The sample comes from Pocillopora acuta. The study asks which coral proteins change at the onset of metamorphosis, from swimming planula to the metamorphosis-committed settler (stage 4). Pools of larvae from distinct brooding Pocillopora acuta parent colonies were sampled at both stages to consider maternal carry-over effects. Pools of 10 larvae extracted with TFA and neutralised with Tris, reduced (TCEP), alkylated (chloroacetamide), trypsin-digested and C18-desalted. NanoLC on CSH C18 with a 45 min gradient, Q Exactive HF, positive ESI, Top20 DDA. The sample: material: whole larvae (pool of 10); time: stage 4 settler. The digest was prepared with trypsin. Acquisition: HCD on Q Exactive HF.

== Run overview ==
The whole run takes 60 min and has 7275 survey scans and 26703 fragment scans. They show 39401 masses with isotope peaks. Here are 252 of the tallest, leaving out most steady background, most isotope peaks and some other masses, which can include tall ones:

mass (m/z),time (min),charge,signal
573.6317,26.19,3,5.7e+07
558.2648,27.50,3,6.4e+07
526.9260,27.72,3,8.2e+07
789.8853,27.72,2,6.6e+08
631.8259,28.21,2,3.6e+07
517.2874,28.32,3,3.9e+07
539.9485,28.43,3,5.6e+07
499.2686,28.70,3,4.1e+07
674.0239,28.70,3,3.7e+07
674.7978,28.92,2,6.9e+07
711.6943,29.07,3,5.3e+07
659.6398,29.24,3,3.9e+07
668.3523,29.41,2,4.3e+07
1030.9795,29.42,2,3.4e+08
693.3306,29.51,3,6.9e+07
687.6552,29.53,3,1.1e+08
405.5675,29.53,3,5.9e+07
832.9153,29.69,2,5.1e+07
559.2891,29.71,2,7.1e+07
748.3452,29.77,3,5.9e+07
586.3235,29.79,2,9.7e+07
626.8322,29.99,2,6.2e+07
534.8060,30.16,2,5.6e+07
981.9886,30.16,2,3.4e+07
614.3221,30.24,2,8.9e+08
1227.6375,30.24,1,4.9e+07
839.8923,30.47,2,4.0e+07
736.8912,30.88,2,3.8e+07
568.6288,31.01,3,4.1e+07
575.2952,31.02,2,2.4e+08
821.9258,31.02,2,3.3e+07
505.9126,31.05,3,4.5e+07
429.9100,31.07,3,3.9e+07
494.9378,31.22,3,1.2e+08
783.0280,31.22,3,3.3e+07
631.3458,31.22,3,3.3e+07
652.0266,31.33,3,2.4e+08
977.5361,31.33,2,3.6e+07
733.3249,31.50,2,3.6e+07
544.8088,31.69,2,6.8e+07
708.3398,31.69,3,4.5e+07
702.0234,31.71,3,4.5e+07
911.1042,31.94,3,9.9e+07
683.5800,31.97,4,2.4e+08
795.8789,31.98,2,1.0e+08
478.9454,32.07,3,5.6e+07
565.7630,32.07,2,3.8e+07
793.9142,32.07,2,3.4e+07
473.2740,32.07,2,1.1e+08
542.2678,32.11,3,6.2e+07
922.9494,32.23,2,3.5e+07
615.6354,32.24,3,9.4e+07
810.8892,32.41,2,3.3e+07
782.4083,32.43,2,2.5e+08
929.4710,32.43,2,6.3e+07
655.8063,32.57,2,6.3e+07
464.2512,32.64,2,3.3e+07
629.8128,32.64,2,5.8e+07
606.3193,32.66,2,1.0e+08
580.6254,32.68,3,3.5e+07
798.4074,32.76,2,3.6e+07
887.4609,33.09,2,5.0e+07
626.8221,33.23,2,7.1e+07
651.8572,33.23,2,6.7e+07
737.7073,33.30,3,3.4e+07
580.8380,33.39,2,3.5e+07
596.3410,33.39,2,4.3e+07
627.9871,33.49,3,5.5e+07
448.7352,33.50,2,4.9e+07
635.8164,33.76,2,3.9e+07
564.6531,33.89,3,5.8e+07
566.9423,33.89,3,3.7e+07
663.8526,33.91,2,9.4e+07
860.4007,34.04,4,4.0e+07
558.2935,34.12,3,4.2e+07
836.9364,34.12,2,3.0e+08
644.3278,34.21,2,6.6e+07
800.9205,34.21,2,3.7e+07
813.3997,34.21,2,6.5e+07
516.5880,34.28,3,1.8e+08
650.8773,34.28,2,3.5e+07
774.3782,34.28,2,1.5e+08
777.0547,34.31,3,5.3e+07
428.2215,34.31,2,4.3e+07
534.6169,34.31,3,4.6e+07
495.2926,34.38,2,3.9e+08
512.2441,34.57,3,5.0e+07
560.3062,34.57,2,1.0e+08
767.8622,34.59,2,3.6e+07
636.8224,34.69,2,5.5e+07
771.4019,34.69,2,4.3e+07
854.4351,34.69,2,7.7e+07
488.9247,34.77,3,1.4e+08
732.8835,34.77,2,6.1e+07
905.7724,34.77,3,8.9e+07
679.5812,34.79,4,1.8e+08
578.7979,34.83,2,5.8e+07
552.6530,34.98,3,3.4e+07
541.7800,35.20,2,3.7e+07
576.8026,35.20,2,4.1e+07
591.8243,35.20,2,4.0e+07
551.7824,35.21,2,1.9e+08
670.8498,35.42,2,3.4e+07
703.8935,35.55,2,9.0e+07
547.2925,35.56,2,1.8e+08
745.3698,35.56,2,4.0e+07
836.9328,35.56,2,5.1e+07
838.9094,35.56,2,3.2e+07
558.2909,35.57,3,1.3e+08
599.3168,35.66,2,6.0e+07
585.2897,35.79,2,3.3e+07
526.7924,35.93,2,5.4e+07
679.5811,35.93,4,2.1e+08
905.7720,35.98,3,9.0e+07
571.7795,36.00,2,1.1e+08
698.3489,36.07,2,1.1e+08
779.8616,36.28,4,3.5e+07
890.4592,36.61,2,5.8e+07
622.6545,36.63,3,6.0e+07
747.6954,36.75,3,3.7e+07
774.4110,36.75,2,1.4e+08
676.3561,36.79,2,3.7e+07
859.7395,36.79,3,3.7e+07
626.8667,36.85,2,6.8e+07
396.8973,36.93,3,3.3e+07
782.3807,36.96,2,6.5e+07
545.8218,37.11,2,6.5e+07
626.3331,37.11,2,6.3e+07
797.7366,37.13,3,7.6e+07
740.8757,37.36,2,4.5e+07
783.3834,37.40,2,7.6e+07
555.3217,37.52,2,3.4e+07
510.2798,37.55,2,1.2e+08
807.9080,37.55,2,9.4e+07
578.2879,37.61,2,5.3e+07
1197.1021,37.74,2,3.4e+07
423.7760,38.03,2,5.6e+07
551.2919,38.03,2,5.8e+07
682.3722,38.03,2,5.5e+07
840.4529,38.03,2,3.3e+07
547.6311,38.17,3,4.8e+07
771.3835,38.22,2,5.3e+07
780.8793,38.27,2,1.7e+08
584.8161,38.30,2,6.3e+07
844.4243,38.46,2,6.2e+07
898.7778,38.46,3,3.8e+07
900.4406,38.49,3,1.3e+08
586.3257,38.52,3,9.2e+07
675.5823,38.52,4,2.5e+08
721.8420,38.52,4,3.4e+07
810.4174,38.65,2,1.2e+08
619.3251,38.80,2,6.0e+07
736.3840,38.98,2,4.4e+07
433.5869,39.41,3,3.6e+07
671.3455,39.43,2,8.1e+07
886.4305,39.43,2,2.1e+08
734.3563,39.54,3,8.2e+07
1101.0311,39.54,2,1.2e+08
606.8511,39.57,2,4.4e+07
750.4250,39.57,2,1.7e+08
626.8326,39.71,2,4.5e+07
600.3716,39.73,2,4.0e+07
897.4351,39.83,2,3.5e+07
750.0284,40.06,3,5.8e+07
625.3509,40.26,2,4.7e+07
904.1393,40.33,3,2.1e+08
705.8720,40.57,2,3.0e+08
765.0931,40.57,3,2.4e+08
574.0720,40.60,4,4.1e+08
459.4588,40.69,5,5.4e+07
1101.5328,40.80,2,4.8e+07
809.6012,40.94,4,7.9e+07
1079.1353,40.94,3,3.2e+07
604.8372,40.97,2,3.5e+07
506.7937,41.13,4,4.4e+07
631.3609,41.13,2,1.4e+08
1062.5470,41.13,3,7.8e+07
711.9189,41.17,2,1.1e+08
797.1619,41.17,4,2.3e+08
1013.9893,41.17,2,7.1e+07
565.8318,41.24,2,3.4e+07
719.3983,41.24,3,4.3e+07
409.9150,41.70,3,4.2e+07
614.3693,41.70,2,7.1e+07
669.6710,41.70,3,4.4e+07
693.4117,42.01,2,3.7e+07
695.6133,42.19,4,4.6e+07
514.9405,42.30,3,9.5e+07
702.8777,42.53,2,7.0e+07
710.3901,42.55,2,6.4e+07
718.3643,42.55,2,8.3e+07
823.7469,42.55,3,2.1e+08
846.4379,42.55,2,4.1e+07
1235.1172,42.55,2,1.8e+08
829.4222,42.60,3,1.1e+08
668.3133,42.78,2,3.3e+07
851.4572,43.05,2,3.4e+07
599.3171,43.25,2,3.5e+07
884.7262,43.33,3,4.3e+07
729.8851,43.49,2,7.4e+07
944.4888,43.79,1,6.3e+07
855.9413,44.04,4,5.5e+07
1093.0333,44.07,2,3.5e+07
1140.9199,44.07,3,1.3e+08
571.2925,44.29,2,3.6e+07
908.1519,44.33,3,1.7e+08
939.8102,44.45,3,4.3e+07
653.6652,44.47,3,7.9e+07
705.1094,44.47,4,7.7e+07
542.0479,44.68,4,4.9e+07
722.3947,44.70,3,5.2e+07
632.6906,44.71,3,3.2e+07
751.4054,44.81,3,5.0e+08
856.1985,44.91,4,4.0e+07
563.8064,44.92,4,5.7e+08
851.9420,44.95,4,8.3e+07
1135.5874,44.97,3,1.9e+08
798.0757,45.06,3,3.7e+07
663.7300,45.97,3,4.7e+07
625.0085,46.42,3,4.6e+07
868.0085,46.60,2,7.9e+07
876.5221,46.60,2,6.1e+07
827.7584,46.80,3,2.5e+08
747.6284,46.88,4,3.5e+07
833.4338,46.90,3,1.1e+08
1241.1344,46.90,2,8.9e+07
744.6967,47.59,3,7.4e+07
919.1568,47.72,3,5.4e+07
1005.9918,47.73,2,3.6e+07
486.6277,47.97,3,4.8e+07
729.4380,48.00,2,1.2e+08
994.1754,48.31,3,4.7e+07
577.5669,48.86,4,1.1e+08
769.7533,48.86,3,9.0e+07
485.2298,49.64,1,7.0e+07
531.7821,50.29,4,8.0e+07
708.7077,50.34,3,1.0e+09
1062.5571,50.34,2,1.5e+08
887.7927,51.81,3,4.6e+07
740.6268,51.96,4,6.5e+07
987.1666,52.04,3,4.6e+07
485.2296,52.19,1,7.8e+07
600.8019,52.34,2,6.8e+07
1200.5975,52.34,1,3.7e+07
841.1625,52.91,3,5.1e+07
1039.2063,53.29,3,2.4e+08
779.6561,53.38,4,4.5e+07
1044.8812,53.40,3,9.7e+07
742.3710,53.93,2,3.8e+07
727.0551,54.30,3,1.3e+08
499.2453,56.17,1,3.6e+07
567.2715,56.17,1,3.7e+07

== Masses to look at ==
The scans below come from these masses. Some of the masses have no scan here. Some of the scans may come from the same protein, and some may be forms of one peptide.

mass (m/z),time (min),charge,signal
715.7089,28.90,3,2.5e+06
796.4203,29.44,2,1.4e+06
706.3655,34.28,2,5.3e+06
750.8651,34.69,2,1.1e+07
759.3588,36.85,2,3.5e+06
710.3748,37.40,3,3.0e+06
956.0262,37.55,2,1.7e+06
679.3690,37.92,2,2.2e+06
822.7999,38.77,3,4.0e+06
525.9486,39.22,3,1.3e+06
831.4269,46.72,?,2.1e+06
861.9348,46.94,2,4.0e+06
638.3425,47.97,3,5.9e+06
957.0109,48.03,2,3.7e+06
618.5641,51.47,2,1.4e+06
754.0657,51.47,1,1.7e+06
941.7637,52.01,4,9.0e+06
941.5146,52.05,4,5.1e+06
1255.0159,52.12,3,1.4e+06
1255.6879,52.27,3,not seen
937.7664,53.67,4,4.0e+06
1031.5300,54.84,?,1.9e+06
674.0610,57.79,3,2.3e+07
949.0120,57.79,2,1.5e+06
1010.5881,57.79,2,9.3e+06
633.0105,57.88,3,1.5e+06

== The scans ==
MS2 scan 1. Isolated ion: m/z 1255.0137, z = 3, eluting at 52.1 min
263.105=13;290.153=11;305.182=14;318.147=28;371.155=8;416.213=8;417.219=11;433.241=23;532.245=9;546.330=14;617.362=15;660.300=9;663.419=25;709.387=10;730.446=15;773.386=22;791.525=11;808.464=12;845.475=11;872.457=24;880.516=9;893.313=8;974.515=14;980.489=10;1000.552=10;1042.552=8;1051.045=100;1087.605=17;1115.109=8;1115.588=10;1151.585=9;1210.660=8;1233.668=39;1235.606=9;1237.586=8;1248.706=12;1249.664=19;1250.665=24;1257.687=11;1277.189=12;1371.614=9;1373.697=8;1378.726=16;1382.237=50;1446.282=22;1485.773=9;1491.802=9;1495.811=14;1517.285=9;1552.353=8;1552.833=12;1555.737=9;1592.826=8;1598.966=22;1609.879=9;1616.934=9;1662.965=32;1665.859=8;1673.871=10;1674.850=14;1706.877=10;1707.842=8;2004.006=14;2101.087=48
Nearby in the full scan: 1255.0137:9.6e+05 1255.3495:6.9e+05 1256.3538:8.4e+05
Peak identities:
  1051.045 y19 2+
  1382.237 y26 2+
  2101.087 y19
  1662.965 b16
  318.147 b3
  1250.665 y11
  872.457 b8
  433.241 y4
  773.386 b7
  1598.966 b16-CH4SO
  1446.282 y27 2+
  1087.605 y10
  1378.726 y12
  730.446 y7
  617.362 y6
  974.515 y9
  1495.811 y28 2+
  546.330 y5
  305.182 y3
  2004.006 y18
  1277.189 y24 2+
  417.219 b4
  845.475 y8
  290.153 a3
  709.387 b7-CH4SO
  1000.552 b9
  1706.877 y15
  532.245 b5
  1491.802 y13
  1517.285 b28 2+
  660.300 b6
  880.516 b17 2+
  1592.826 y14
  1115.109 y20 2+
  1042.552 y19-NH3 2+
  1552.353 y29 2+
  416.213 y4-NH3
Interpretation: M[Oxidation]GLVDQLVKPLGPGLKPPAENTLQYLEDIAIQSAK - 99%

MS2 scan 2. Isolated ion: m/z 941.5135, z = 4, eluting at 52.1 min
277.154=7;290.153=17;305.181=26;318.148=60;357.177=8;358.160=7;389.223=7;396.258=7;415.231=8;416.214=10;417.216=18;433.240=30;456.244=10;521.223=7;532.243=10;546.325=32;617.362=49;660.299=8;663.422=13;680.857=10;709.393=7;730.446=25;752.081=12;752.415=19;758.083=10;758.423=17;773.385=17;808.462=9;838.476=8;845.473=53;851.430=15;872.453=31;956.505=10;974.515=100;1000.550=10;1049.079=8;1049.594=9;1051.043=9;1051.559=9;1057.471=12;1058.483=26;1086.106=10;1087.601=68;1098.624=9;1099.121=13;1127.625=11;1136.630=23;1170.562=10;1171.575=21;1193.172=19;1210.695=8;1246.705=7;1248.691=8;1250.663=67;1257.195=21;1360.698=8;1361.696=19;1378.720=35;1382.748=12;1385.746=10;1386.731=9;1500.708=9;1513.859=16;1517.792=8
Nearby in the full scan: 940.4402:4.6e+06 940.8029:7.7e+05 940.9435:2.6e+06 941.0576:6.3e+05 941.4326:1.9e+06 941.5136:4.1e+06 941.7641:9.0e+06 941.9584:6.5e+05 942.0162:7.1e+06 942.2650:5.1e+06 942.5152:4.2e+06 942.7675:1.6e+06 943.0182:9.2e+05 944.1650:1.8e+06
Same neutral mass as scan 1, at another charge and at about the same time. Shared peaks include that scan's y6, y7, y8, y9, y10, y11, y12 and y19 2+.
Peak identities:
  974.515 y9
  1087.601 y10
  1250.663 y11
  318.148 b3
  845.473 y8
  617.362 y6
  1378.720 y12
  546.325 y5
  872.453 b8
  433.240 y4
  305.181 y3
  730.446 y7
  1136.630 b22 2+
  1257.195 b24 2+
  1361.696 y12-NH3
  1193.172 b23 2+
  417.216 b4
  758.423 b22 3+ iso1
  290.153 a3
  773.385 b7
  1127.625 b22-H2O 2+
  758.083 b22 3+
  532.243 b5
  956.505 y9-H2O
  1086.106 b21 2+
  416.214 y4-NH3
  680.857 y12-H2O 2+
  1000.550 b9
  456.244 internal LVDQ
  808.462 b8-CH4SO
  1051.043 y19 2+
  357.177 internal DQL
  1210.695 b11
  660.299 b6
  415.231 y4-H2O
  396.258 internal KPLG
  358.160 internal LED
  277.154 internal YL
  521.223 internal YLED
  389.223 a4
  709.393 b7-CH4SO
Interpretation: M[Oxidation]GLVDQLVKPLGPGLKPPAENTLQYLEDIAIQSAK - 99%

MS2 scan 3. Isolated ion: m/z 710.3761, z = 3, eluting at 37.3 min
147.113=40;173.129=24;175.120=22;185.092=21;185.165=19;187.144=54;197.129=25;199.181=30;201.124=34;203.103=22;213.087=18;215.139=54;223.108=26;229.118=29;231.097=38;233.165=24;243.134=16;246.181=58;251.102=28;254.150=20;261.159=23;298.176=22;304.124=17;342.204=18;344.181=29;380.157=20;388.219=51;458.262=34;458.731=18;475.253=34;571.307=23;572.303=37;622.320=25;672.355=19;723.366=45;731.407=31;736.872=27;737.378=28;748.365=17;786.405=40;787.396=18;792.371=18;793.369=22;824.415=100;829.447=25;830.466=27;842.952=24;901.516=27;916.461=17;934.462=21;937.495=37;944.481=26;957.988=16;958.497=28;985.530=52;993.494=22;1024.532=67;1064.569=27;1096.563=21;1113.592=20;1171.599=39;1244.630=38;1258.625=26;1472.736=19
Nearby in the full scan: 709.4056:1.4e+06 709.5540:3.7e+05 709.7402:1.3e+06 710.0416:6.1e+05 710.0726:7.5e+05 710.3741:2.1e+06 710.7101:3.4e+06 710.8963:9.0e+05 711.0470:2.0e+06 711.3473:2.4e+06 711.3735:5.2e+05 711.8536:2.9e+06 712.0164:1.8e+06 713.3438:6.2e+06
Peak identities:
  246.181 y2
  215.139 b2
  187.144 a2
  985.530 y9
  786.405 y14 2+
  147.113 y1
  1244.630 y11
  572.303 y5
  458.262 y4
  344.181 y3-NH3
  958.497 y17 2+ iso1
  737.378 y13 2+ iso1
  736.872 y13 2+
  197.129 b2-H2O
  829.447 y7
  842.952 y15 2+
  298.176 b3-H2O
  1096.563 y10-NH3
  1113.592 y10
  1472.736 y13
  672.355 y12 2+
  342.204 internal ELV
  957.988 y17 2+
Interpretation: LTTELVEVMQGVEKNPDVK - 99%

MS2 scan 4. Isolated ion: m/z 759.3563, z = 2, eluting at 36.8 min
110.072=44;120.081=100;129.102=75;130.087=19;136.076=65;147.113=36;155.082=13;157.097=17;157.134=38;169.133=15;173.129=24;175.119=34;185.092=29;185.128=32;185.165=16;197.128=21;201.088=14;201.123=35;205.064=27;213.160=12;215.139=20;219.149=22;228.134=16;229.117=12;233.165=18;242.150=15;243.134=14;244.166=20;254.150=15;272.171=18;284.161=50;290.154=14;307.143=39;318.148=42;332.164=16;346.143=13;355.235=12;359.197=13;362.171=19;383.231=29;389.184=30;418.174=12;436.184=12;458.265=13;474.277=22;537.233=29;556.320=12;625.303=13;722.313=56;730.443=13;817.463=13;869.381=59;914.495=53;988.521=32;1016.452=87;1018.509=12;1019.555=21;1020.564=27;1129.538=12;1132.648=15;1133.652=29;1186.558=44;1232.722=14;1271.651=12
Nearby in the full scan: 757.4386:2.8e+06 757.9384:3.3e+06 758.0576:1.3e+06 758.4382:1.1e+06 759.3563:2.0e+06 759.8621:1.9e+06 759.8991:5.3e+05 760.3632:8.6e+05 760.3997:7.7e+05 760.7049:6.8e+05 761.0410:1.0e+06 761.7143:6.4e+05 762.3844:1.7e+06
Peak identities:
  120.081 imm(F)
  1016.452 y8
  129.102 y1-H2O
  869.381 y7
  722.313 y6
  1186.558 y10
  318.148 internal LM[Oxidation]G
  307.143 y2
  157.134 a2
  147.113 y1
  185.128 b2
  389.184 b4
  537.233 y4
  130.087 y1-NH3
  332.164 b3
  1129.538 y9
  418.174 y3-H2O
  436.184 y3
Interpretation: ALM[Oxidation]GLFFGQTEC[Carbamidomethyl]K - 90%

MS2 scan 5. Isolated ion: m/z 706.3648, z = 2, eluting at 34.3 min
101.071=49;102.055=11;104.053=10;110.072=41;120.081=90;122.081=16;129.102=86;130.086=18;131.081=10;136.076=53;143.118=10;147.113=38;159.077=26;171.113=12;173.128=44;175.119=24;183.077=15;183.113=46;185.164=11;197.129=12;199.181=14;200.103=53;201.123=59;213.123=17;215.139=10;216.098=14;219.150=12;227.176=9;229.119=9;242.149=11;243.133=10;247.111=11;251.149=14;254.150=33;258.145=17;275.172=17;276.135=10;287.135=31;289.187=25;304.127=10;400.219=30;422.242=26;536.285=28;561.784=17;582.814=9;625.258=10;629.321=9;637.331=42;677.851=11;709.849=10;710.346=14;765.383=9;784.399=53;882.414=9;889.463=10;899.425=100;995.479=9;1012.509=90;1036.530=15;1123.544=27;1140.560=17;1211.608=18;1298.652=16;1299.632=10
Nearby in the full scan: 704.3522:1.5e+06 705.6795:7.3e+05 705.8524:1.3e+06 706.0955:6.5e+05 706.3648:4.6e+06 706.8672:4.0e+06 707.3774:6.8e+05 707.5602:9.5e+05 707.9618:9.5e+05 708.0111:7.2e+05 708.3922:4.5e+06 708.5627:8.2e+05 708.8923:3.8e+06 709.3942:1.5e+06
Peak identities:
  899.425 y7
  120.081 imm(F)
  1012.509 y8
  129.102 y1-H2O
  201.123 b2
  200.103 internal AQ
  784.399 y6
  101.071 imm(Q)
  183.113 b2-H2O
  173.128 a2
  637.331 y5
  147.113 y1
  254.150 b3-H2O
  287.135 internal SAQ
  400.219 b4
  536.285 y4
  1123.544 y9-NH3
  159.077 internal SA
  422.242 y3
  130.086 y1-NH3
  1211.608 y10
  1140.560 y9
  275.172 y2
  258.145 y2-NH3
  561.784 y9-H2O 2+
  216.098 internal TN
  242.149 internal QL
  131.081 internal SA-CO
  276.135 internal FQ
  229.119 internal LD
  995.479 y8-NH3
Interpretation: LSAQLDFTNFQK - 99%

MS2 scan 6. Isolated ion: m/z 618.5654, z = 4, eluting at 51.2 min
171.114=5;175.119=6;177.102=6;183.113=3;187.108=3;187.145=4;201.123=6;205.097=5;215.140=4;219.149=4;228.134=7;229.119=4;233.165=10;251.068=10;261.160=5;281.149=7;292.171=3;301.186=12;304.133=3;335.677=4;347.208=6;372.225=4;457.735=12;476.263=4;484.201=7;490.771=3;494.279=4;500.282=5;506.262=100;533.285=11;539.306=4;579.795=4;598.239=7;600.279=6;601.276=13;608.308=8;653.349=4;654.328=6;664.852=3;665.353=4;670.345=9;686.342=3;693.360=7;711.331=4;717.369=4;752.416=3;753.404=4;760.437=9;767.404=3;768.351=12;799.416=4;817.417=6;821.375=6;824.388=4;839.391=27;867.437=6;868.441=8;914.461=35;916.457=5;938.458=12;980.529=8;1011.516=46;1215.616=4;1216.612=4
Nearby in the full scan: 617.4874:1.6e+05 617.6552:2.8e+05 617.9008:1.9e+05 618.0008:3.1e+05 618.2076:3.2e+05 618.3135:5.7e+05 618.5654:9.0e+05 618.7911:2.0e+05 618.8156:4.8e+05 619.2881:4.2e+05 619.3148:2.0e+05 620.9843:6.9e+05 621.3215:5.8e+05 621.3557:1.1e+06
Peak identities:
  506.262 y9 2+
  1011.516 y9
  914.461 y8
  839.391 b9
  938.458 b10
  768.351 b8
  457.735 y8 2+
  533.285 y5
  670.345 y6
  608.308 y11 2+
  484.201 internal PVDGD
  693.360 y13 2+
  598.239 b6
  228.134 internal GAV
  201.123 internal DI-CO
  175.119 y1
  821.375 b9-H2O
  177.102 internal FG-CO
  817.417 y7
  205.097 internal FG
  171.114 internal IG
  335.677 y6 2+
  1216.612 y11 iso1
  1215.616 y11
  229.119 internal DI
  665.353 y12 2+ iso1
  579.795 y10 2+
  711.331 b7
  476.263 y4
  664.852 y12 2+
Interpretation: NPVDGDIGAVFGLGFPPFHGGPFR as its M+1 isotope - 99%

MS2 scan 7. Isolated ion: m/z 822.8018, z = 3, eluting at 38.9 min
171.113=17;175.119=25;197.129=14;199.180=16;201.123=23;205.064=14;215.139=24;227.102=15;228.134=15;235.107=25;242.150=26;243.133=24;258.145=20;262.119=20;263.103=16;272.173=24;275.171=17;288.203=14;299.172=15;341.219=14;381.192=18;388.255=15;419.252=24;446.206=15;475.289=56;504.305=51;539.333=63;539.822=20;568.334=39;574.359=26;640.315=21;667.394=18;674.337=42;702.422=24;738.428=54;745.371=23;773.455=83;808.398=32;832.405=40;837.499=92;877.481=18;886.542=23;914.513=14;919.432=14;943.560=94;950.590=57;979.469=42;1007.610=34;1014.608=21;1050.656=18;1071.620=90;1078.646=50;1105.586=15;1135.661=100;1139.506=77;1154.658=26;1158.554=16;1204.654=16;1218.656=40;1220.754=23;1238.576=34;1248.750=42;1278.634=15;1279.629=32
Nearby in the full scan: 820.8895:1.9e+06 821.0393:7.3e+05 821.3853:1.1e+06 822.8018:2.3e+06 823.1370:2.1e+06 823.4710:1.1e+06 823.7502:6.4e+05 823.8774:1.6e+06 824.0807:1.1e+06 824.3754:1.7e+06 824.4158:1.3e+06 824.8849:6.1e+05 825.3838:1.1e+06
Peak identities:
  1135.661 b12
  943.560 y9
  837.499 b8
  1071.620 y11
  773.455 y7
  950.590 b9
  475.289 y4
  738.428 b7
  504.305 b10 2+
  1078.646 b11
  1248.750 b13
  1218.656 y12
  568.334 b12 2+
  1007.610 b10
  242.150 internal LQ
  1154.658 y12-CH4SO
  574.359 y5
  702.422 y6
  419.252 b8 2+
  886.542 y8
  1220.754 a13
  201.123 internal TV
  1014.608 y10
  539.822 b11 2+
  258.145 y2-NH3
  667.394 b6
  171.113 internal VA
  275.171 y2
  228.134 internal QV
  388.255 y3
  299.172 internal AQV
  197.129 internal PV
  341.219 internal AVLG
  205.064 internal M[Oxidation]G
Interpretation: RPVNTVAVLGAGLM[Oxidation]GAGIAQVSLQK - 99%

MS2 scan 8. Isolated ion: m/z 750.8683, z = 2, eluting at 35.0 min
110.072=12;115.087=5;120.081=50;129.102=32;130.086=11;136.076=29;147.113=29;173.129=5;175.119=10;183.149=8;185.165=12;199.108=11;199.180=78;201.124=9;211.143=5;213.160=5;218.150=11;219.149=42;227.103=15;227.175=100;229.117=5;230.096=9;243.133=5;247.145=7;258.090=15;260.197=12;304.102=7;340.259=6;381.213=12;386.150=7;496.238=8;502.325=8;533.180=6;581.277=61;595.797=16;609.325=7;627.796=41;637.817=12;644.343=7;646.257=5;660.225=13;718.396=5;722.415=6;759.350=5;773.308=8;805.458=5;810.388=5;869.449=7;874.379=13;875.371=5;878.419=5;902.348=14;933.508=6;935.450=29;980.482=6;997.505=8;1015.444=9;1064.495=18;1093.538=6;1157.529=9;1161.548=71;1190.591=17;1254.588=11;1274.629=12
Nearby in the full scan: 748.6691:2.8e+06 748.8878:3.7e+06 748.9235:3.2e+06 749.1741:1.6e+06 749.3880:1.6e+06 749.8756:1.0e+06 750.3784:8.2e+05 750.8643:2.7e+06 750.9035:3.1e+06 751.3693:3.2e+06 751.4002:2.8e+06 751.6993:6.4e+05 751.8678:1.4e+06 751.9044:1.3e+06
Peak identities:
  120.081 imm(F)
  219.149 a2
  627.796 y10 2+
  129.102 y1-H2O
  147.113 y1
  136.076 imm(Y)
  1190.591 y10-CH4SO
  595.797 y10-CH4SO 2+
  381.213 y3
  130.086 y1-NH3
  218.150 y2
  1254.588 y10
  201.124 y2-NH3
  1157.529 y9
  496.238 y4
  997.505 y8
  609.325 y5
  247.145 b2
  386.150 internal PC[Carbamidomethyl]Q
  869.449 y7
  933.508 y8-CH4SO
  1093.538 y9-CH4SO
  980.482 y8-NH3
  722.415 y6
  759.350 internal PC[Carbamidomethyl]QM[Oxidation]LL
  875.371 b7-NH3
Interpretation: FVPC[Carbamidomethyl]QM[Oxidation]LLDYAK - 99%
Likely also present: IILPEGC[Carbamidomethyl]TDIELK (2+, m/z 750.90): b2 227.175, y2 260.197, b3 340.259, y4 502.325, y6 718.396, y8 935.450, y9 1064.495, y10 1161.548, y11 1274.629

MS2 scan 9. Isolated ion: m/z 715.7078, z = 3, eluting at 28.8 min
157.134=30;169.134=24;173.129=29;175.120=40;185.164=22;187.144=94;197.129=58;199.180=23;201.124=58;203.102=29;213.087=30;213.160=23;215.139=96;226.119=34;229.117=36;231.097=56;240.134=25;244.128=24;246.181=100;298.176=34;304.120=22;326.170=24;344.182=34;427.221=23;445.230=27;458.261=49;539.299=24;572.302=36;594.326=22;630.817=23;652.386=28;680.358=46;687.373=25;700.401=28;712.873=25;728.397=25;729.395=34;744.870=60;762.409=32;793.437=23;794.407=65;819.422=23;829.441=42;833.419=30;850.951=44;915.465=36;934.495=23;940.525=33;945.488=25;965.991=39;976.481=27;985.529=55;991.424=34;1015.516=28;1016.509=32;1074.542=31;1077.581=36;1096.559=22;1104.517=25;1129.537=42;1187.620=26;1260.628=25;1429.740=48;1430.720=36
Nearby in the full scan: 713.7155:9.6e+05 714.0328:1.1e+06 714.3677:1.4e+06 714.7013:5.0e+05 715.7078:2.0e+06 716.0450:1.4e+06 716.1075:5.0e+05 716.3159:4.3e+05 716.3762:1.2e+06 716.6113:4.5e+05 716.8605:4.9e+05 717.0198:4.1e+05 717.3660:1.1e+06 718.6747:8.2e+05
Against scan 3, the neutral mass is about 16.00 Da heavier. Shared peaks include that scan's b2, y2, y4, y5, y7 and y9. Moved by the same mass, divided by the ion's charge: that scan's y11 to 1260.628, y12 2+ to 680.358, y13 2+ to 744.870, y14 2+ to 794.407, y15 2+ to 850.951.
Peak identities:
  246.181 y2
  215.139 b2
  187.144 a2
  794.407 y14 2+
  744.870 y13 2+
  201.124 internal VE-CO
  197.129 b2-H2O
  231.097 internal TE
  985.529 y9
  458.261 y4
  680.358 y12 2+
  850.951 y15 2+
  829.441 y7
  965.991 y17 2+
  915.465 y16 2+
  229.117 internal VE
  572.302 y5
  298.176 b3-H2O
  344.182 y3-NH3
  762.409 y14-CH4SO 2+
  1016.509 y18 2+
  213.087 internal PD
  203.102 internal TT
  700.401 y6
  445.230 b4
  712.873 y13-CH4SO 2+
  1260.628 y11
  427.221 b4-H2O
  630.817 y11 2+
  213.160 internal LV
  1096.559 y10-NH3
  185.164 internal LV-CO
Interpretation: LTTELVEVM[Oxidation]QGVEKNPDVK - 99%

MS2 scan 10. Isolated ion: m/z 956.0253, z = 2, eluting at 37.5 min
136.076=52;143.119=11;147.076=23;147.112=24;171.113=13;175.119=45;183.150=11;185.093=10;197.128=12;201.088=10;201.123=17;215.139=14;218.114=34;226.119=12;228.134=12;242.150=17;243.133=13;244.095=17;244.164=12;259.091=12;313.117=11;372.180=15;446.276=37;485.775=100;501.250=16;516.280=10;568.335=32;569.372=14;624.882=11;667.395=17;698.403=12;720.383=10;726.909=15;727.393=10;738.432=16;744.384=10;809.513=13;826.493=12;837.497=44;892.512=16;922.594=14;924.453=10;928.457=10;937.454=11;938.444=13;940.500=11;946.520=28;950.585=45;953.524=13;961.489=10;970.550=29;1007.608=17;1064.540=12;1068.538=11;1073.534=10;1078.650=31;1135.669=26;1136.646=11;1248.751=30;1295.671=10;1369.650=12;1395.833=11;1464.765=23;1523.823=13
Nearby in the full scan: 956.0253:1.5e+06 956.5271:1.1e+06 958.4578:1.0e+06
Compared with scan 7, the neutral mass is about 555.35 Da lighter. Shared peaks include that scan's b7, b8, b9, b10, b11, b12, b12 2+ and b13. Shifted by that mass: scan 7's y6 to 147.076 (y1 here), y7 to 218.114 (y2 here), y11 to 516.280 (y6 here).
Peak identities:
  950.585 b9
  837.497 b8
  218.114 y2
  568.335 b12 2+
  1078.650 b11
  1248.751 b13
  1135.669 b12
  147.076 y1
  242.150 internal LGA
  1007.608 b10
  667.395 b6
  738.432 b7
  726.909 b15 2+
  922.594 a9
  1523.823 b16
  698.403 b14 2+
  624.882 b13 2+
  516.280 y6
  961.489 y11
  201.088 y2-NH3
Interpretation: RPVNTVAVLGAGLM[Oxidation]GAGIAQ - 99%

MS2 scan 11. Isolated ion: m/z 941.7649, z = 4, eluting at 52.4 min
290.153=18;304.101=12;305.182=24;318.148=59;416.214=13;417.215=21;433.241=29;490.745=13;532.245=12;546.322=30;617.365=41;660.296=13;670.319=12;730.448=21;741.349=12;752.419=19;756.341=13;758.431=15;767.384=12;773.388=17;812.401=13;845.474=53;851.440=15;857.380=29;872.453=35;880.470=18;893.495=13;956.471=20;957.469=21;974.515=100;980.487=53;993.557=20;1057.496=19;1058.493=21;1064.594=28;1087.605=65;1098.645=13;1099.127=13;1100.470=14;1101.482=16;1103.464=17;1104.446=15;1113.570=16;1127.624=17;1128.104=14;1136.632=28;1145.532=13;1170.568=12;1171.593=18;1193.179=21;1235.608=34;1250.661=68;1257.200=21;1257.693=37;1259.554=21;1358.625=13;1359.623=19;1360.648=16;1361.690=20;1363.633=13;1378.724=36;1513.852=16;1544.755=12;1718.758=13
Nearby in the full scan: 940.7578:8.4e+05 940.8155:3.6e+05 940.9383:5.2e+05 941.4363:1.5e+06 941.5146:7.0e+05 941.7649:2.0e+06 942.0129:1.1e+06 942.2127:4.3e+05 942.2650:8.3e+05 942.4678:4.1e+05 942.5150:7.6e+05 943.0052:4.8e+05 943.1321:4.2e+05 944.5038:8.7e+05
Peak identities:
  974.515 y9
  1250.661 y11
  1087.605 y10
  318.148 b3
  845.474 y8
  617.365 y6
  1257.693 b24 2+ iso1
  1378.724 y12
  872.453 b8
  546.322 y5
  433.241 y4
  1136.632 b22 2+
  305.182 y3
  1257.200 b24 2+
  730.448 y7
  1193.179 b23 2+
  417.215 b4
  1361.690 y12-NH3
  290.153 a3
  773.388 b7
  1127.624 b22-H2O 2+
  1128.104 b22-NH3 2+
  660.296 b6
  416.214 y4-NH3
  532.245 b5
Interpretation: M[Oxidation]GLVDQLVKPLGPGLKPPAENTLQYLEDIAIQSAK as its M+1 isotope - 90%

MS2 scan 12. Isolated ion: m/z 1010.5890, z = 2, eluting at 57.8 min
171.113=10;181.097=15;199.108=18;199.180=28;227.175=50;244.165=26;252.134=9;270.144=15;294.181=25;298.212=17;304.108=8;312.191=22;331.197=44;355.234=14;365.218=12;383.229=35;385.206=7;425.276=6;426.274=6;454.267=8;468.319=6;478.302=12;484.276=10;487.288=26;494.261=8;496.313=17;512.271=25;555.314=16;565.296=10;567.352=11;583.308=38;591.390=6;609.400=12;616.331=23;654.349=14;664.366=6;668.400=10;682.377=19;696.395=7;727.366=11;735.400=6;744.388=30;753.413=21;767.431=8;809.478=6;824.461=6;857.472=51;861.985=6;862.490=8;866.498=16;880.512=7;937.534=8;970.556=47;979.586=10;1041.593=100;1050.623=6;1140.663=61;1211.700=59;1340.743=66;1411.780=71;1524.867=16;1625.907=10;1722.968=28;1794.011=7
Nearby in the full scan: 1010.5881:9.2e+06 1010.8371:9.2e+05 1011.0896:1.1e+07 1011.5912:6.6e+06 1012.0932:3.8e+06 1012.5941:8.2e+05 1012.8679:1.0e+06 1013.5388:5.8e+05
Peak identities:
  1041.593 y10
  1411.780 y14
  1340.743 y13
  1140.663 y11
  1211.700 y12
  857.472 y8
  227.175 b2
  970.556 y9
  331.197 y3
  583.308 internal PTLAEA
  383.229 internal LAPT
  744.388 y7
  199.180 a2
  1722.968 y17
  244.165 y2
  487.288 y5
  512.271 internal PTLAE
  294.181 internal PTL-H2O
  616.331 y6
  312.191 internal PTL
  199.108 internal PT
  496.313 b5
  298.212 b3
  1524.867 y15
  181.097 internal PT-H2O
  270.144 internal APT
  355.234 internal LLQ
  478.302 b5-H2O
  609.400 b6
  727.366 y7-NH3
  484.276 internal LLQE
  1625.907 y16
  979.586 b10
  171.113 internal AV
  252.134 internal APT-H2O
  862.490 y17 2+ iso1
  880.512 b9
  1794.011 y18
  385.206 internal LAEA
  1050.623 b11
  591.390 b6-H2O
  809.478 b8
  426.274 internal ALLQ
  468.319 a5
  861.985 y17 2+
Interpretation: ILAPTLAEAVALLQEGVSPK - 99%

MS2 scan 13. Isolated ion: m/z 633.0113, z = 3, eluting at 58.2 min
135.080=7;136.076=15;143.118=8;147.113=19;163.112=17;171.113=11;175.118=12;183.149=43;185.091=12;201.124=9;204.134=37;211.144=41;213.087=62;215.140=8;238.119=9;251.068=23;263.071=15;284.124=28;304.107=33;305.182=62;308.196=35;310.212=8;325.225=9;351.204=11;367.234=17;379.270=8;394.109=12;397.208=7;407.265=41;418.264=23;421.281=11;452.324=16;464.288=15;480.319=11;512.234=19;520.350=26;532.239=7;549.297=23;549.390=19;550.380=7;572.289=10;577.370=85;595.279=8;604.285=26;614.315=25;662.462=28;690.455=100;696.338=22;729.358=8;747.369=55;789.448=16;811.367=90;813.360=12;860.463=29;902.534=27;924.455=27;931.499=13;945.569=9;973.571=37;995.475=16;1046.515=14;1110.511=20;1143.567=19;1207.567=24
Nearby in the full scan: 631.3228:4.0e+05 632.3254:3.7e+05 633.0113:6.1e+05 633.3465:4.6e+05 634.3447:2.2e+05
Peak identities:
  690.455 b7
  811.367 y7
  577.370 b6
  305.182 y3
  213.087 internal PD
  747.369 y7-CH4SO
  183.149 a2
  211.144 b2
  407.265 internal PPLV
  973.571 b10
  204.134 y2
  308.196 b3
  284.124 internal PDA
  662.462 a7
  924.455 y8
  902.534 b9
  604.285 y11 2+
  520.350 b5
  1207.567 y11
  418.264 y4
  696.338 y6
  1110.511 y10
  147.113 y1
  1143.567 y11-CH4SO
  512.234 internal PDALD
  367.234 internal PLVG
  263.071 internal DM[Oxidation]
  464.288 internal PPLVG
  1046.515 y10-CH4SO
  394.109 internal DM[Oxidation]M
  185.091 internal PD-CO
  480.319 internal PLVGL
  421.281 b4
  171.113 internal GL
  572.289 y11-CH4SO 2+
  201.124 y4-NH3 2+
  310.212 internal PLV
  595.279 y11-H2O 2+
  143.118 internal GL-CO
  215.140 internal LT
  397.208 internal LPDA
Interpretation: LPPLVGLPDALDM[Oxidation]MLTGK - 80% or LPPLVGLPDALDMM[Oxidation]LTGK - 15%
The fragments leave the site open.

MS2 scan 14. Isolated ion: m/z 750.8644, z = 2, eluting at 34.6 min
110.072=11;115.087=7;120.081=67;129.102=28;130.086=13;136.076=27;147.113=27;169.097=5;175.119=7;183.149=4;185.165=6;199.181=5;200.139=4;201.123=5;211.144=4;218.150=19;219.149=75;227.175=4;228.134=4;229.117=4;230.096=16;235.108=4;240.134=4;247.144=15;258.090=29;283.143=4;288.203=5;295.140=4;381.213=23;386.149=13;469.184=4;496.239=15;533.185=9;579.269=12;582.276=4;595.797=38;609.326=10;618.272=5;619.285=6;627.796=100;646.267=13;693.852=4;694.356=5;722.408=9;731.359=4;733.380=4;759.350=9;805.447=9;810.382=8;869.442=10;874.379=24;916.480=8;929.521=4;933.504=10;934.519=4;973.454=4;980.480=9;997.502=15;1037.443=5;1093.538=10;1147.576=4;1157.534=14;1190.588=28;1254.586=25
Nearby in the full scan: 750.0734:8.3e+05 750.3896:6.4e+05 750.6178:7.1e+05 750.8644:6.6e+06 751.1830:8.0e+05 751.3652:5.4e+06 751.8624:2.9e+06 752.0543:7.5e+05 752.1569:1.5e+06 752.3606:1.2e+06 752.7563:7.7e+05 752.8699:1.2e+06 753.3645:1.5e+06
The same precursor as scan 8 and at about the same time. The peaks in common include scan 8's y4, y5, y6, y7, y8, y9, y10 and y10 2+.
Peak identities:
  627.796 y10 2+
  219.149 a2
  120.081 imm(F)
  595.797 y10-CH4SO 2+
  258.090 internal PC[Carbamidomethyl]
  1190.588 y10-CH4SO
  129.102 y1-H2O
  136.076 imm(Y)
  147.113 y1
  1254.586 y10
  381.213 y3
  218.150 y2
  230.096 internal PC[Carbamidomethyl]-CO
  496.239 y4
  247.144 b2
  997.502 y8
  1157.534 y9
  646.267 internal PC[Carbamidomethyl]QM[Oxidation]L
  386.149 internal PC[Carbamidomethyl]Q
  130.086 y1-NH3
  579.269 y9 2+
  609.326 y5
  869.442 y7
  1093.538 y9-CH4SO
  933.504 y8-CH4SO
  805.447 y7-CH4SO
  759.350 internal PC[Carbamidomethyl]QM[Oxidation]LL
  533.185 internal PC[Carbamidomethyl]QM[Oxidation]
  980.480 y8-NH3
  722.408 y6
  619.285 y10-NH3 2+
  201.123 y2-NH3
  199.181 internal LL-CO
  229.117 internal LD
  200.139 y2-H2O
  227.175 internal LL
  235.108 internal YA
Interpretation: FVPC[Carbamidomethyl]QM[Oxidation]LLDYAK - 99%

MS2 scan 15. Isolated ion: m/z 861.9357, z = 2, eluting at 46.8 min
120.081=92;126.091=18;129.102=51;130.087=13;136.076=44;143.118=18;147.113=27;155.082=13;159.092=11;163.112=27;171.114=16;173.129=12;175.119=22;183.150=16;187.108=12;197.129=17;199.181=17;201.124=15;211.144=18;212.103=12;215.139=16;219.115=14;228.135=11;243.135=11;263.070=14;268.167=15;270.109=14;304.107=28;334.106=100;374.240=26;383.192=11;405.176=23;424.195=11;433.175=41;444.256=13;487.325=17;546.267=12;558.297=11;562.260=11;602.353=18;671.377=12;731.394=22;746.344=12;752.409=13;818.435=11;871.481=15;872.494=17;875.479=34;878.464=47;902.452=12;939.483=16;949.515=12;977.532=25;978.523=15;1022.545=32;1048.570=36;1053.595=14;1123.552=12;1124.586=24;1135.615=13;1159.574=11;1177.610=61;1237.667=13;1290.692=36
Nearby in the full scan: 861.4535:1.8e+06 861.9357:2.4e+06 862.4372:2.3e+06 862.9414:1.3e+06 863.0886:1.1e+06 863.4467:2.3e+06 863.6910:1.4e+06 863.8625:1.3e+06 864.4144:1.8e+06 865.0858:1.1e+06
Peak identities:
  334.106 b3
  120.081 imm(F)
  1177.610 y10
  129.102 y1-H2O
  878.464 y7
  433.175 b4
  1048.570 y9
  1290.692 y11
  147.113 y1
  374.240 y3
  977.532 y8
  731.394 y6
  143.118 internal AV-CO
  602.353 y5
  487.325 y4
  171.114 internal AV
  215.139 internal IE-CO
  270.109 b3-CH4SO
  263.070 internal DM[Oxidation]
  130.087 y1-NH3
  746.344 b7
  546.267 b5
  243.135 internal IE
  228.135 internal IN
Interpretation: ADM[Oxidation]VIEAVFEDINIK - 99%

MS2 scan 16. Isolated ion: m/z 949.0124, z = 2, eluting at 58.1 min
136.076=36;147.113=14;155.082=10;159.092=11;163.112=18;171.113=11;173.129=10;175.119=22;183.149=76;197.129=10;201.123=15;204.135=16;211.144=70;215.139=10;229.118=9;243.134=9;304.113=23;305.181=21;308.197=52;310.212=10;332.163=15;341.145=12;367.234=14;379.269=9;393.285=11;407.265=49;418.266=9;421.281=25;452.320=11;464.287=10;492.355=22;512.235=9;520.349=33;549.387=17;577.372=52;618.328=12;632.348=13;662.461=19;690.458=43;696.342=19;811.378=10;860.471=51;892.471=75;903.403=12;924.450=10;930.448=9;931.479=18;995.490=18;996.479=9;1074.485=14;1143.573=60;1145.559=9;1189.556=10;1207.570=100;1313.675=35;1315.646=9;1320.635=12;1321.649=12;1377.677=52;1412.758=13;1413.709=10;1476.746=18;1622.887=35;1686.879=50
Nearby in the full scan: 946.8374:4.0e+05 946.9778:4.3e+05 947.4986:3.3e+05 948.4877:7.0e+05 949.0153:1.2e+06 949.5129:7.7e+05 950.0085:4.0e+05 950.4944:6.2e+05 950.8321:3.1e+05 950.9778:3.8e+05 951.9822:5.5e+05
Peak identities:
  1207.570 y11
  183.149 a2
  892.471 y17 2+
  211.144 b2
  1143.573 y11-CH4SO
  1377.677 y13
  577.372 b6
  308.197 b3
  860.471 y17-CH4SO 2+
  1686.879 y16
  407.265 internal PPLV
  690.458 b7
  1622.887 y16-CH4SO
  1313.675 y13-CH4SO
  520.349 b5
  421.281 b4
  492.355 a5
  305.181 y3
  696.342 y6
  662.461 a7
  995.490 y9
  1476.746 y14
  204.135 y2
  201.123 internal LD-CO
  147.113 y1
  367.234 internal PLVG
  632.348 y6-CH4SO
  171.113 internal GL
  393.285 a4
  464.287 internal PPLVG
  215.139 internal LT
  1189.556 y11-H2O
  924.450 y8
  197.129 internal LT-H2O
  310.212 internal PLV
  229.118 internal LD
  418.266 y4
  512.235 internal PDALD
Interpretation: LPPLVGLPDALDMM[Oxidation]LTGK - 50% or LPPLVGLPDALDM[Oxidation]MLTGK - 45%
The fragments leave the site open.

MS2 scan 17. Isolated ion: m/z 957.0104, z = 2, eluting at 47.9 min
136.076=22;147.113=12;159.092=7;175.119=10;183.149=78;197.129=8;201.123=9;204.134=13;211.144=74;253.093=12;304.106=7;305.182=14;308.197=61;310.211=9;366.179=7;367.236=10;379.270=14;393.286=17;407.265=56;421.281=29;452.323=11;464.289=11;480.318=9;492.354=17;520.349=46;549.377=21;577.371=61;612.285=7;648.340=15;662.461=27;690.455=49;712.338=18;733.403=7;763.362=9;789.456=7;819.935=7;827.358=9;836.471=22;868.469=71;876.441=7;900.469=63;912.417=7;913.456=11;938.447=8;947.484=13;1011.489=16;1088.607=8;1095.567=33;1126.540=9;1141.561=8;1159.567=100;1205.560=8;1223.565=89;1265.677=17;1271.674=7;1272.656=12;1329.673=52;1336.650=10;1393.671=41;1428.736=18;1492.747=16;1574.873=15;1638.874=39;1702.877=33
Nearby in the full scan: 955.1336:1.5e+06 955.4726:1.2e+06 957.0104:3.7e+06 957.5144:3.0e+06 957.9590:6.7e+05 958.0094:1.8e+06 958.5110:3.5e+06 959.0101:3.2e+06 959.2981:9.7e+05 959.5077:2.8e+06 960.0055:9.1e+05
Peak identities:
  1159.567 y11-CH4SO
  1223.565 y11
  183.149 a2
  211.144 b2
  868.469 y17-CH4SO 2+
  900.469 y17 2+
  577.371 b6
  308.197 b3
  407.265 internal PPLV
  1329.673 y13-CH4SO
  690.455 b7
  520.349 b5
  1393.671 y13
  1638.874 y16-CH4SO
  1702.877 y16
  421.281 b4
  662.461 a7
  549.377 a6
  712.338 y6
  1428.736 y14-CH4SO
  393.286 a4
  492.354 a5
  1492.747 y14
  1011.489 y9
  648.340 y6-CH4SO
  305.182 y3
  204.134 y2
  947.484 y9-CH4SO
  147.113 y1
  1272.656 y12-CH4SO
  464.289 internal PPLVG
  367.236 internal PLVG
  1336.650 y12
  763.362 y7-CH4SO
  310.211 internal PLV
  827.358 y7
  480.318 internal PLVGL
  1205.560 y11-H2O
  612.285 y11 2+
Interpretation: LPPLVGLPDALDM[Oxidation]M[Oxidation]LTGK - 99%

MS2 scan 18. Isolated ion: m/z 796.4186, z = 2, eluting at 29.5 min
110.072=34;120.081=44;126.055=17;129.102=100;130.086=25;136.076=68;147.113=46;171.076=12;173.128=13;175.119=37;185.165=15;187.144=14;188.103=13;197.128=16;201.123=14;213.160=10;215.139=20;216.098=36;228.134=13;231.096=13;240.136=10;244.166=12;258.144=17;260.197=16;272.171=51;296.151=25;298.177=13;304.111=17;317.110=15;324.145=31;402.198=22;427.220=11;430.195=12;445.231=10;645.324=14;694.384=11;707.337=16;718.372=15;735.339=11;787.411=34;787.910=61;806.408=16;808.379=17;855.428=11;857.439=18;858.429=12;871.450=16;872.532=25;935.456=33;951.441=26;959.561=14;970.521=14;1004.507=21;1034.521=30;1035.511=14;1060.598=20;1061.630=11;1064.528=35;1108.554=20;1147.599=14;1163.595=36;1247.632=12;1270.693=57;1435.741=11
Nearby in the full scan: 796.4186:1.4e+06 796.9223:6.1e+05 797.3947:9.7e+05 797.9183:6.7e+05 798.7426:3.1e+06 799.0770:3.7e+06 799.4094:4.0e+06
Relative to scan 9, the neutral mass is about 553.28 Da lighter. Shared peaks include scan 9's b2 and b4. Moved by the same mass: scan 9's y11 to 707.337 (y6 here).
Peak identities:
  129.102 y1-H2O
  787.910 precursor-NH3 2+
  147.113 y1
  787.411 precursor-H2O 2+
  935.456 y8
  1034.521 y9
  130.086 y1-NH3
  215.139 b2
  258.144 y2-H2O
  197.128 b2-H2O
  871.450 y8-CH4SO
  707.337 y6
  806.408 y7
  187.144 a2
  1147.599 y10
  970.521 y9-CH4SO
  298.177 b3-H2O
  427.220 b4-H2O
  445.231 b4
Interpretation: LTTELVEVM[Oxidation]QGVEK - 99%

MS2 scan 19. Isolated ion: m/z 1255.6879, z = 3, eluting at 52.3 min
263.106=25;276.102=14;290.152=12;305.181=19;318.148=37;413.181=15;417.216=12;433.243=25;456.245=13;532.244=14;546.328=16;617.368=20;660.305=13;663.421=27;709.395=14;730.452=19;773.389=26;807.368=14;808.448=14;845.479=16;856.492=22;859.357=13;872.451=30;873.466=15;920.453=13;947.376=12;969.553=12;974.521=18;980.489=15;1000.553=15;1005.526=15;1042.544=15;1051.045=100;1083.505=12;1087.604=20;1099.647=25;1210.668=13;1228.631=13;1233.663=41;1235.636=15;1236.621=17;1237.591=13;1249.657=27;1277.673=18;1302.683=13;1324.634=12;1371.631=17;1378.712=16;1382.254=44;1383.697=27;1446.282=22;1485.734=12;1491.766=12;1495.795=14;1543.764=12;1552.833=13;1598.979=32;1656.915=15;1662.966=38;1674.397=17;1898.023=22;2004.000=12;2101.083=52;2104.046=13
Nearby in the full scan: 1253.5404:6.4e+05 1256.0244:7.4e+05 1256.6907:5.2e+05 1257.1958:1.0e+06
Peak identities:
  1051.045 y19 2+
  2101.083 y19
  1382.254 y26 2+
  1662.966 b16
  318.148 b3
  872.451 b8
  773.389 b7
  433.243 y4
  1446.282 y27 2+
  1087.604 y10
  617.368 y6
  305.181 y3
  730.452 y7
  974.521 y9
  1378.712 y12
  845.479 y8
  546.328 y5
  1656.915 b31-H2O 2+
  1042.544 y19-NH3 2+
  1000.553 b9
  709.395 b7-CH4SO
  532.244 b5
  660.305 b6
  456.245 internal LVDQ
  417.216 b4
  290.152 a3
Interpretation: M[Oxidation]GLVDQLVKPLGPGLKPPAENTLQYLEDIAIQSAK as its M+2 isotope - 99%

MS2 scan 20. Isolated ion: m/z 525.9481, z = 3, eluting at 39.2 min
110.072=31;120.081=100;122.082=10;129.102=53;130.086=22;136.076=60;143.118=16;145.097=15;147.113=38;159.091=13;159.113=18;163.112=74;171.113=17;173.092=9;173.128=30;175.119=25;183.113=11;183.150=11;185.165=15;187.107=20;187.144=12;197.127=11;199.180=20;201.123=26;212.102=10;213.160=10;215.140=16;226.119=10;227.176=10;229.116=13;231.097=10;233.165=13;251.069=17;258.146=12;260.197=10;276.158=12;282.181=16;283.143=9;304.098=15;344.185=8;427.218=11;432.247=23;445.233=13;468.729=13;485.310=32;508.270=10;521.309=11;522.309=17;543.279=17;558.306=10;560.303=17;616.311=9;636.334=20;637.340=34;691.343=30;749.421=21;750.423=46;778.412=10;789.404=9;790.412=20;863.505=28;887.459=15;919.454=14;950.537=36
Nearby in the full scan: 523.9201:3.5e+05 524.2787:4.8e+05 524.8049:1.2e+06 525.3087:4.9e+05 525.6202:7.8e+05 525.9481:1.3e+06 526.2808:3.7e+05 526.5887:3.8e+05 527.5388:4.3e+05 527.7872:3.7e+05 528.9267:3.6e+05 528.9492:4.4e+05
Relative to scan 18, this peptide measures about 16.00 Da lighter. The peaks in common include that scan's b2, b4 and y1. Moved by the same mass: that scan's y6 to 691.343, y7 to 790.412, y8 to 919.454.
Peak identities:
  129.102 y1-H2O
  147.113 y1
  691.343 y6
  432.247 y4
  130.086 y1-NH3
  790.412 y7
  543.279 y5-NH3
  560.303 y5
  215.140 b2
  919.454 y8
  445.233 b4
  187.144 a2
  276.158 y2
  258.146 y2-H2O
  197.127 b2-H2O
  427.218 b4-H2O
  558.306 b5
Interpretation: LTTELVEVMQGVEK - 99%

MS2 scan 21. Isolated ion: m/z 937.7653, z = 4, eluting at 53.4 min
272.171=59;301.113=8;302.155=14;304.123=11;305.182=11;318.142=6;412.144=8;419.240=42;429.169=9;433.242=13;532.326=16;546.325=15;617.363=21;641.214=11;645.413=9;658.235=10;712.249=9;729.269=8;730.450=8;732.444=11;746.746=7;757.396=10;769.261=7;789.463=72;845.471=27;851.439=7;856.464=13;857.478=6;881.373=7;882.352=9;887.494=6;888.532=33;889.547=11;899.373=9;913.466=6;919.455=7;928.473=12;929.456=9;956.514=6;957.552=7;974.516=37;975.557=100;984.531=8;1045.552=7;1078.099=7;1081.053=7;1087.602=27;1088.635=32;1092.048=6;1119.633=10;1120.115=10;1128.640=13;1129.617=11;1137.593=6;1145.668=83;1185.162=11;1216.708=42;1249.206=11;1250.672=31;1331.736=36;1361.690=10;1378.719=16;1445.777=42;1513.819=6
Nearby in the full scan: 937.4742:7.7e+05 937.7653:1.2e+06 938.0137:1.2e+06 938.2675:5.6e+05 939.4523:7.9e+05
Peak identities:
  974.516 y9
  1331.736 b13-NH3
  1250.672 y11
  845.471 y8
  1087.602 y10
  617.363 y6
  1378.719 y12
  546.325 y5
  302.155 b3
  1128.640 b22 2+
  856.464 b8
  433.242 y4
  1249.206 b24 2+
  305.182 y3
  1185.162 b23 2+
  1119.633 b22-H2O 2+
  757.396 b7
  1120.115 b22-NH3 2+
  1361.690 y12-NH3
  730.450 y7
  1078.099 b21 2+
  887.494 b25 3+
  956.514 y9-H2O
Interpretation: MGLVDQLVKPLGPGLKPPAENTLQYLEDIAIQSAK as its M+1 isotope - 90%

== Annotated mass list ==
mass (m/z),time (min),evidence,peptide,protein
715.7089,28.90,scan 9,LTTELVEVM[Oxidation]QGVEKNPDVK,"Trifunctional enzyme subunit alpha, mitochondrial (A0A3M6TTN7)"
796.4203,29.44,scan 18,LTTELVEVM[Oxidation]QGVEK,"Trifunctional enzyme subunit alpha, mitochondrial (A0A3M6TTN7)"
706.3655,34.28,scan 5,LSAQLDFTNFQK,"Trifunctional enzyme subunit alpha, mitochondrial (A0A3M6TTN7)"
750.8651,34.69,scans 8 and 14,FVPC[Carbamidomethyl]QM[Oxidation]LLDYAK,"Trifunctional enzyme subunit alpha, mitochondrial (A0A3M6TTN7)"
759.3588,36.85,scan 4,ALM[Oxidation]GLFFGQTEC[Carbamidomethyl]K,"Trifunctional enzyme subunit alpha, mitochondrial (A0A3M6TTN7)"
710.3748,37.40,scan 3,LTTELVEVMQGVEKNPDVK,"Trifunctional enzyme subunit alpha, mitochondrial (A0A3M6TTN7)"
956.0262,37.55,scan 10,RPVNTVAVLGAGLM[Oxidation]GAGIAQ,"Trifunctional enzyme subunit alpha, mitochondrial (A0A3M6TTN7)"
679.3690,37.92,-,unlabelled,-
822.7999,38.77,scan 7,RPVNTVAVLGAGLM[Oxidation]GAGIAQVSLQK,"Trifunctional enzyme subunit alpha, mitochondrial (A0A3M6TTN7)"
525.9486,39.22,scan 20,LTTELVEVMQGVEK,"Trifunctional enzyme subunit alpha, mitochondrial (A0A3M6TTN7)"
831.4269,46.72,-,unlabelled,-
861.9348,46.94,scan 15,ADM[Oxidation]VIEAVFEDINIK,"Trifunctional enzyme subunit alpha, mitochondrial (A0A3M6TTN7)"
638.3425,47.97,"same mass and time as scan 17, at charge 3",LPPLVGLPDALDM[Oxidation]M[Oxidation]LTGK,"Trifunctional enzyme subunit alpha, mitochondrial (A0A3M6TTN7)"
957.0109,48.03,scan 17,LPPLVGLPDALDM[Oxidation]M[Oxidation]LTGK,"Trifunctional enzyme subunit alpha, mitochondrial (A0A3M6TTN7)"
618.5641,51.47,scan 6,NPVDGDIGAVFGLGFPPFHGGPFR as its M+1 isotope,"Trifunctional enzyme subunit alpha, mitochondrial (A0A3M6TTN7)"
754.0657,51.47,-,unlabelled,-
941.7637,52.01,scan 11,M[Oxidation]GLVDQLVKPLGPGLKPPAENTLQYLEDIAIQSAK as its M+1 isotope,"Trifunctional enzyme subunit alpha, mitochondrial (A0A3M6TTN7)"
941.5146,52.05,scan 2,M[Oxidation]GLVDQLVKPLGPGLKPPAENTLQYLEDIAIQSAK,"Trifunctional enzyme subunit alpha, mitochondrial (A0A3M6TTN7)"
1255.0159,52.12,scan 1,M[Oxidation]GLVDQLVKPLGPGLKPPAENTLQYLEDIAIQSAK,"Trifunctional enzyme subunit alpha, mitochondrial (A0A3M6TTN7)"
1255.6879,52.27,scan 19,M[Oxidation]GLVDQLVKPLGPGLKPPAENTLQYLEDIAIQSAK as its M+2 isotope,"Trifunctional enzyme subunit alpha, mitochondrial (A0A3M6TTN7)"
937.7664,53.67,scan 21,MGLVDQLVKPLGPGLKPPAENTLQYLEDIAIQSAK as its M+1 isotope,"Trifunctional enzyme subunit alpha, mitochondrial (A0A3M6TTN7)"
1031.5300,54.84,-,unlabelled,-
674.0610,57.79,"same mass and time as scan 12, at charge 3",ILAPTLAEAVALLQEGVSPK,"Trifunctional enzyme subunit alpha, mitochondrial (A0A3M6TTN7)"
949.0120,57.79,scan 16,LPPLVGLPDALDMM[Oxidation]LTGK (site uncertain),"Trifunctional enzyme subunit alpha, mitochondrial (A0A3M6TTN7)"
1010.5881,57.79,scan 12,ILAPTLAEAVALLQEGVSPK,"Trifunctional enzyme subunit alpha, mitochondrial (A0A3M6TTN7)"
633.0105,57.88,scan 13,LPPLVGLPDALDM[Oxidation]MLTGK (site uncertain),"Trifunctional enzyme subunit alpha, mitochondrial (A0A3M6TTN7)"

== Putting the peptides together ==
- Scans 1, 2, 3, 4, 5, 6, 7, 8, 9, 10, 11, 12, 13, 14, 15, 16, 17, 18, 19, 20 and 21: 12 peptides of Trifunctional enzyme subunit alpha, mitochondrial (pdam_00012738, A0A3M6TTN7, Pocillopora damicornis). These scans cover residues 70-88, 190-207, 217-251, 329-341, 350-374, 420-446, 541-560, 685-708 and 734-745 of its 754 residues.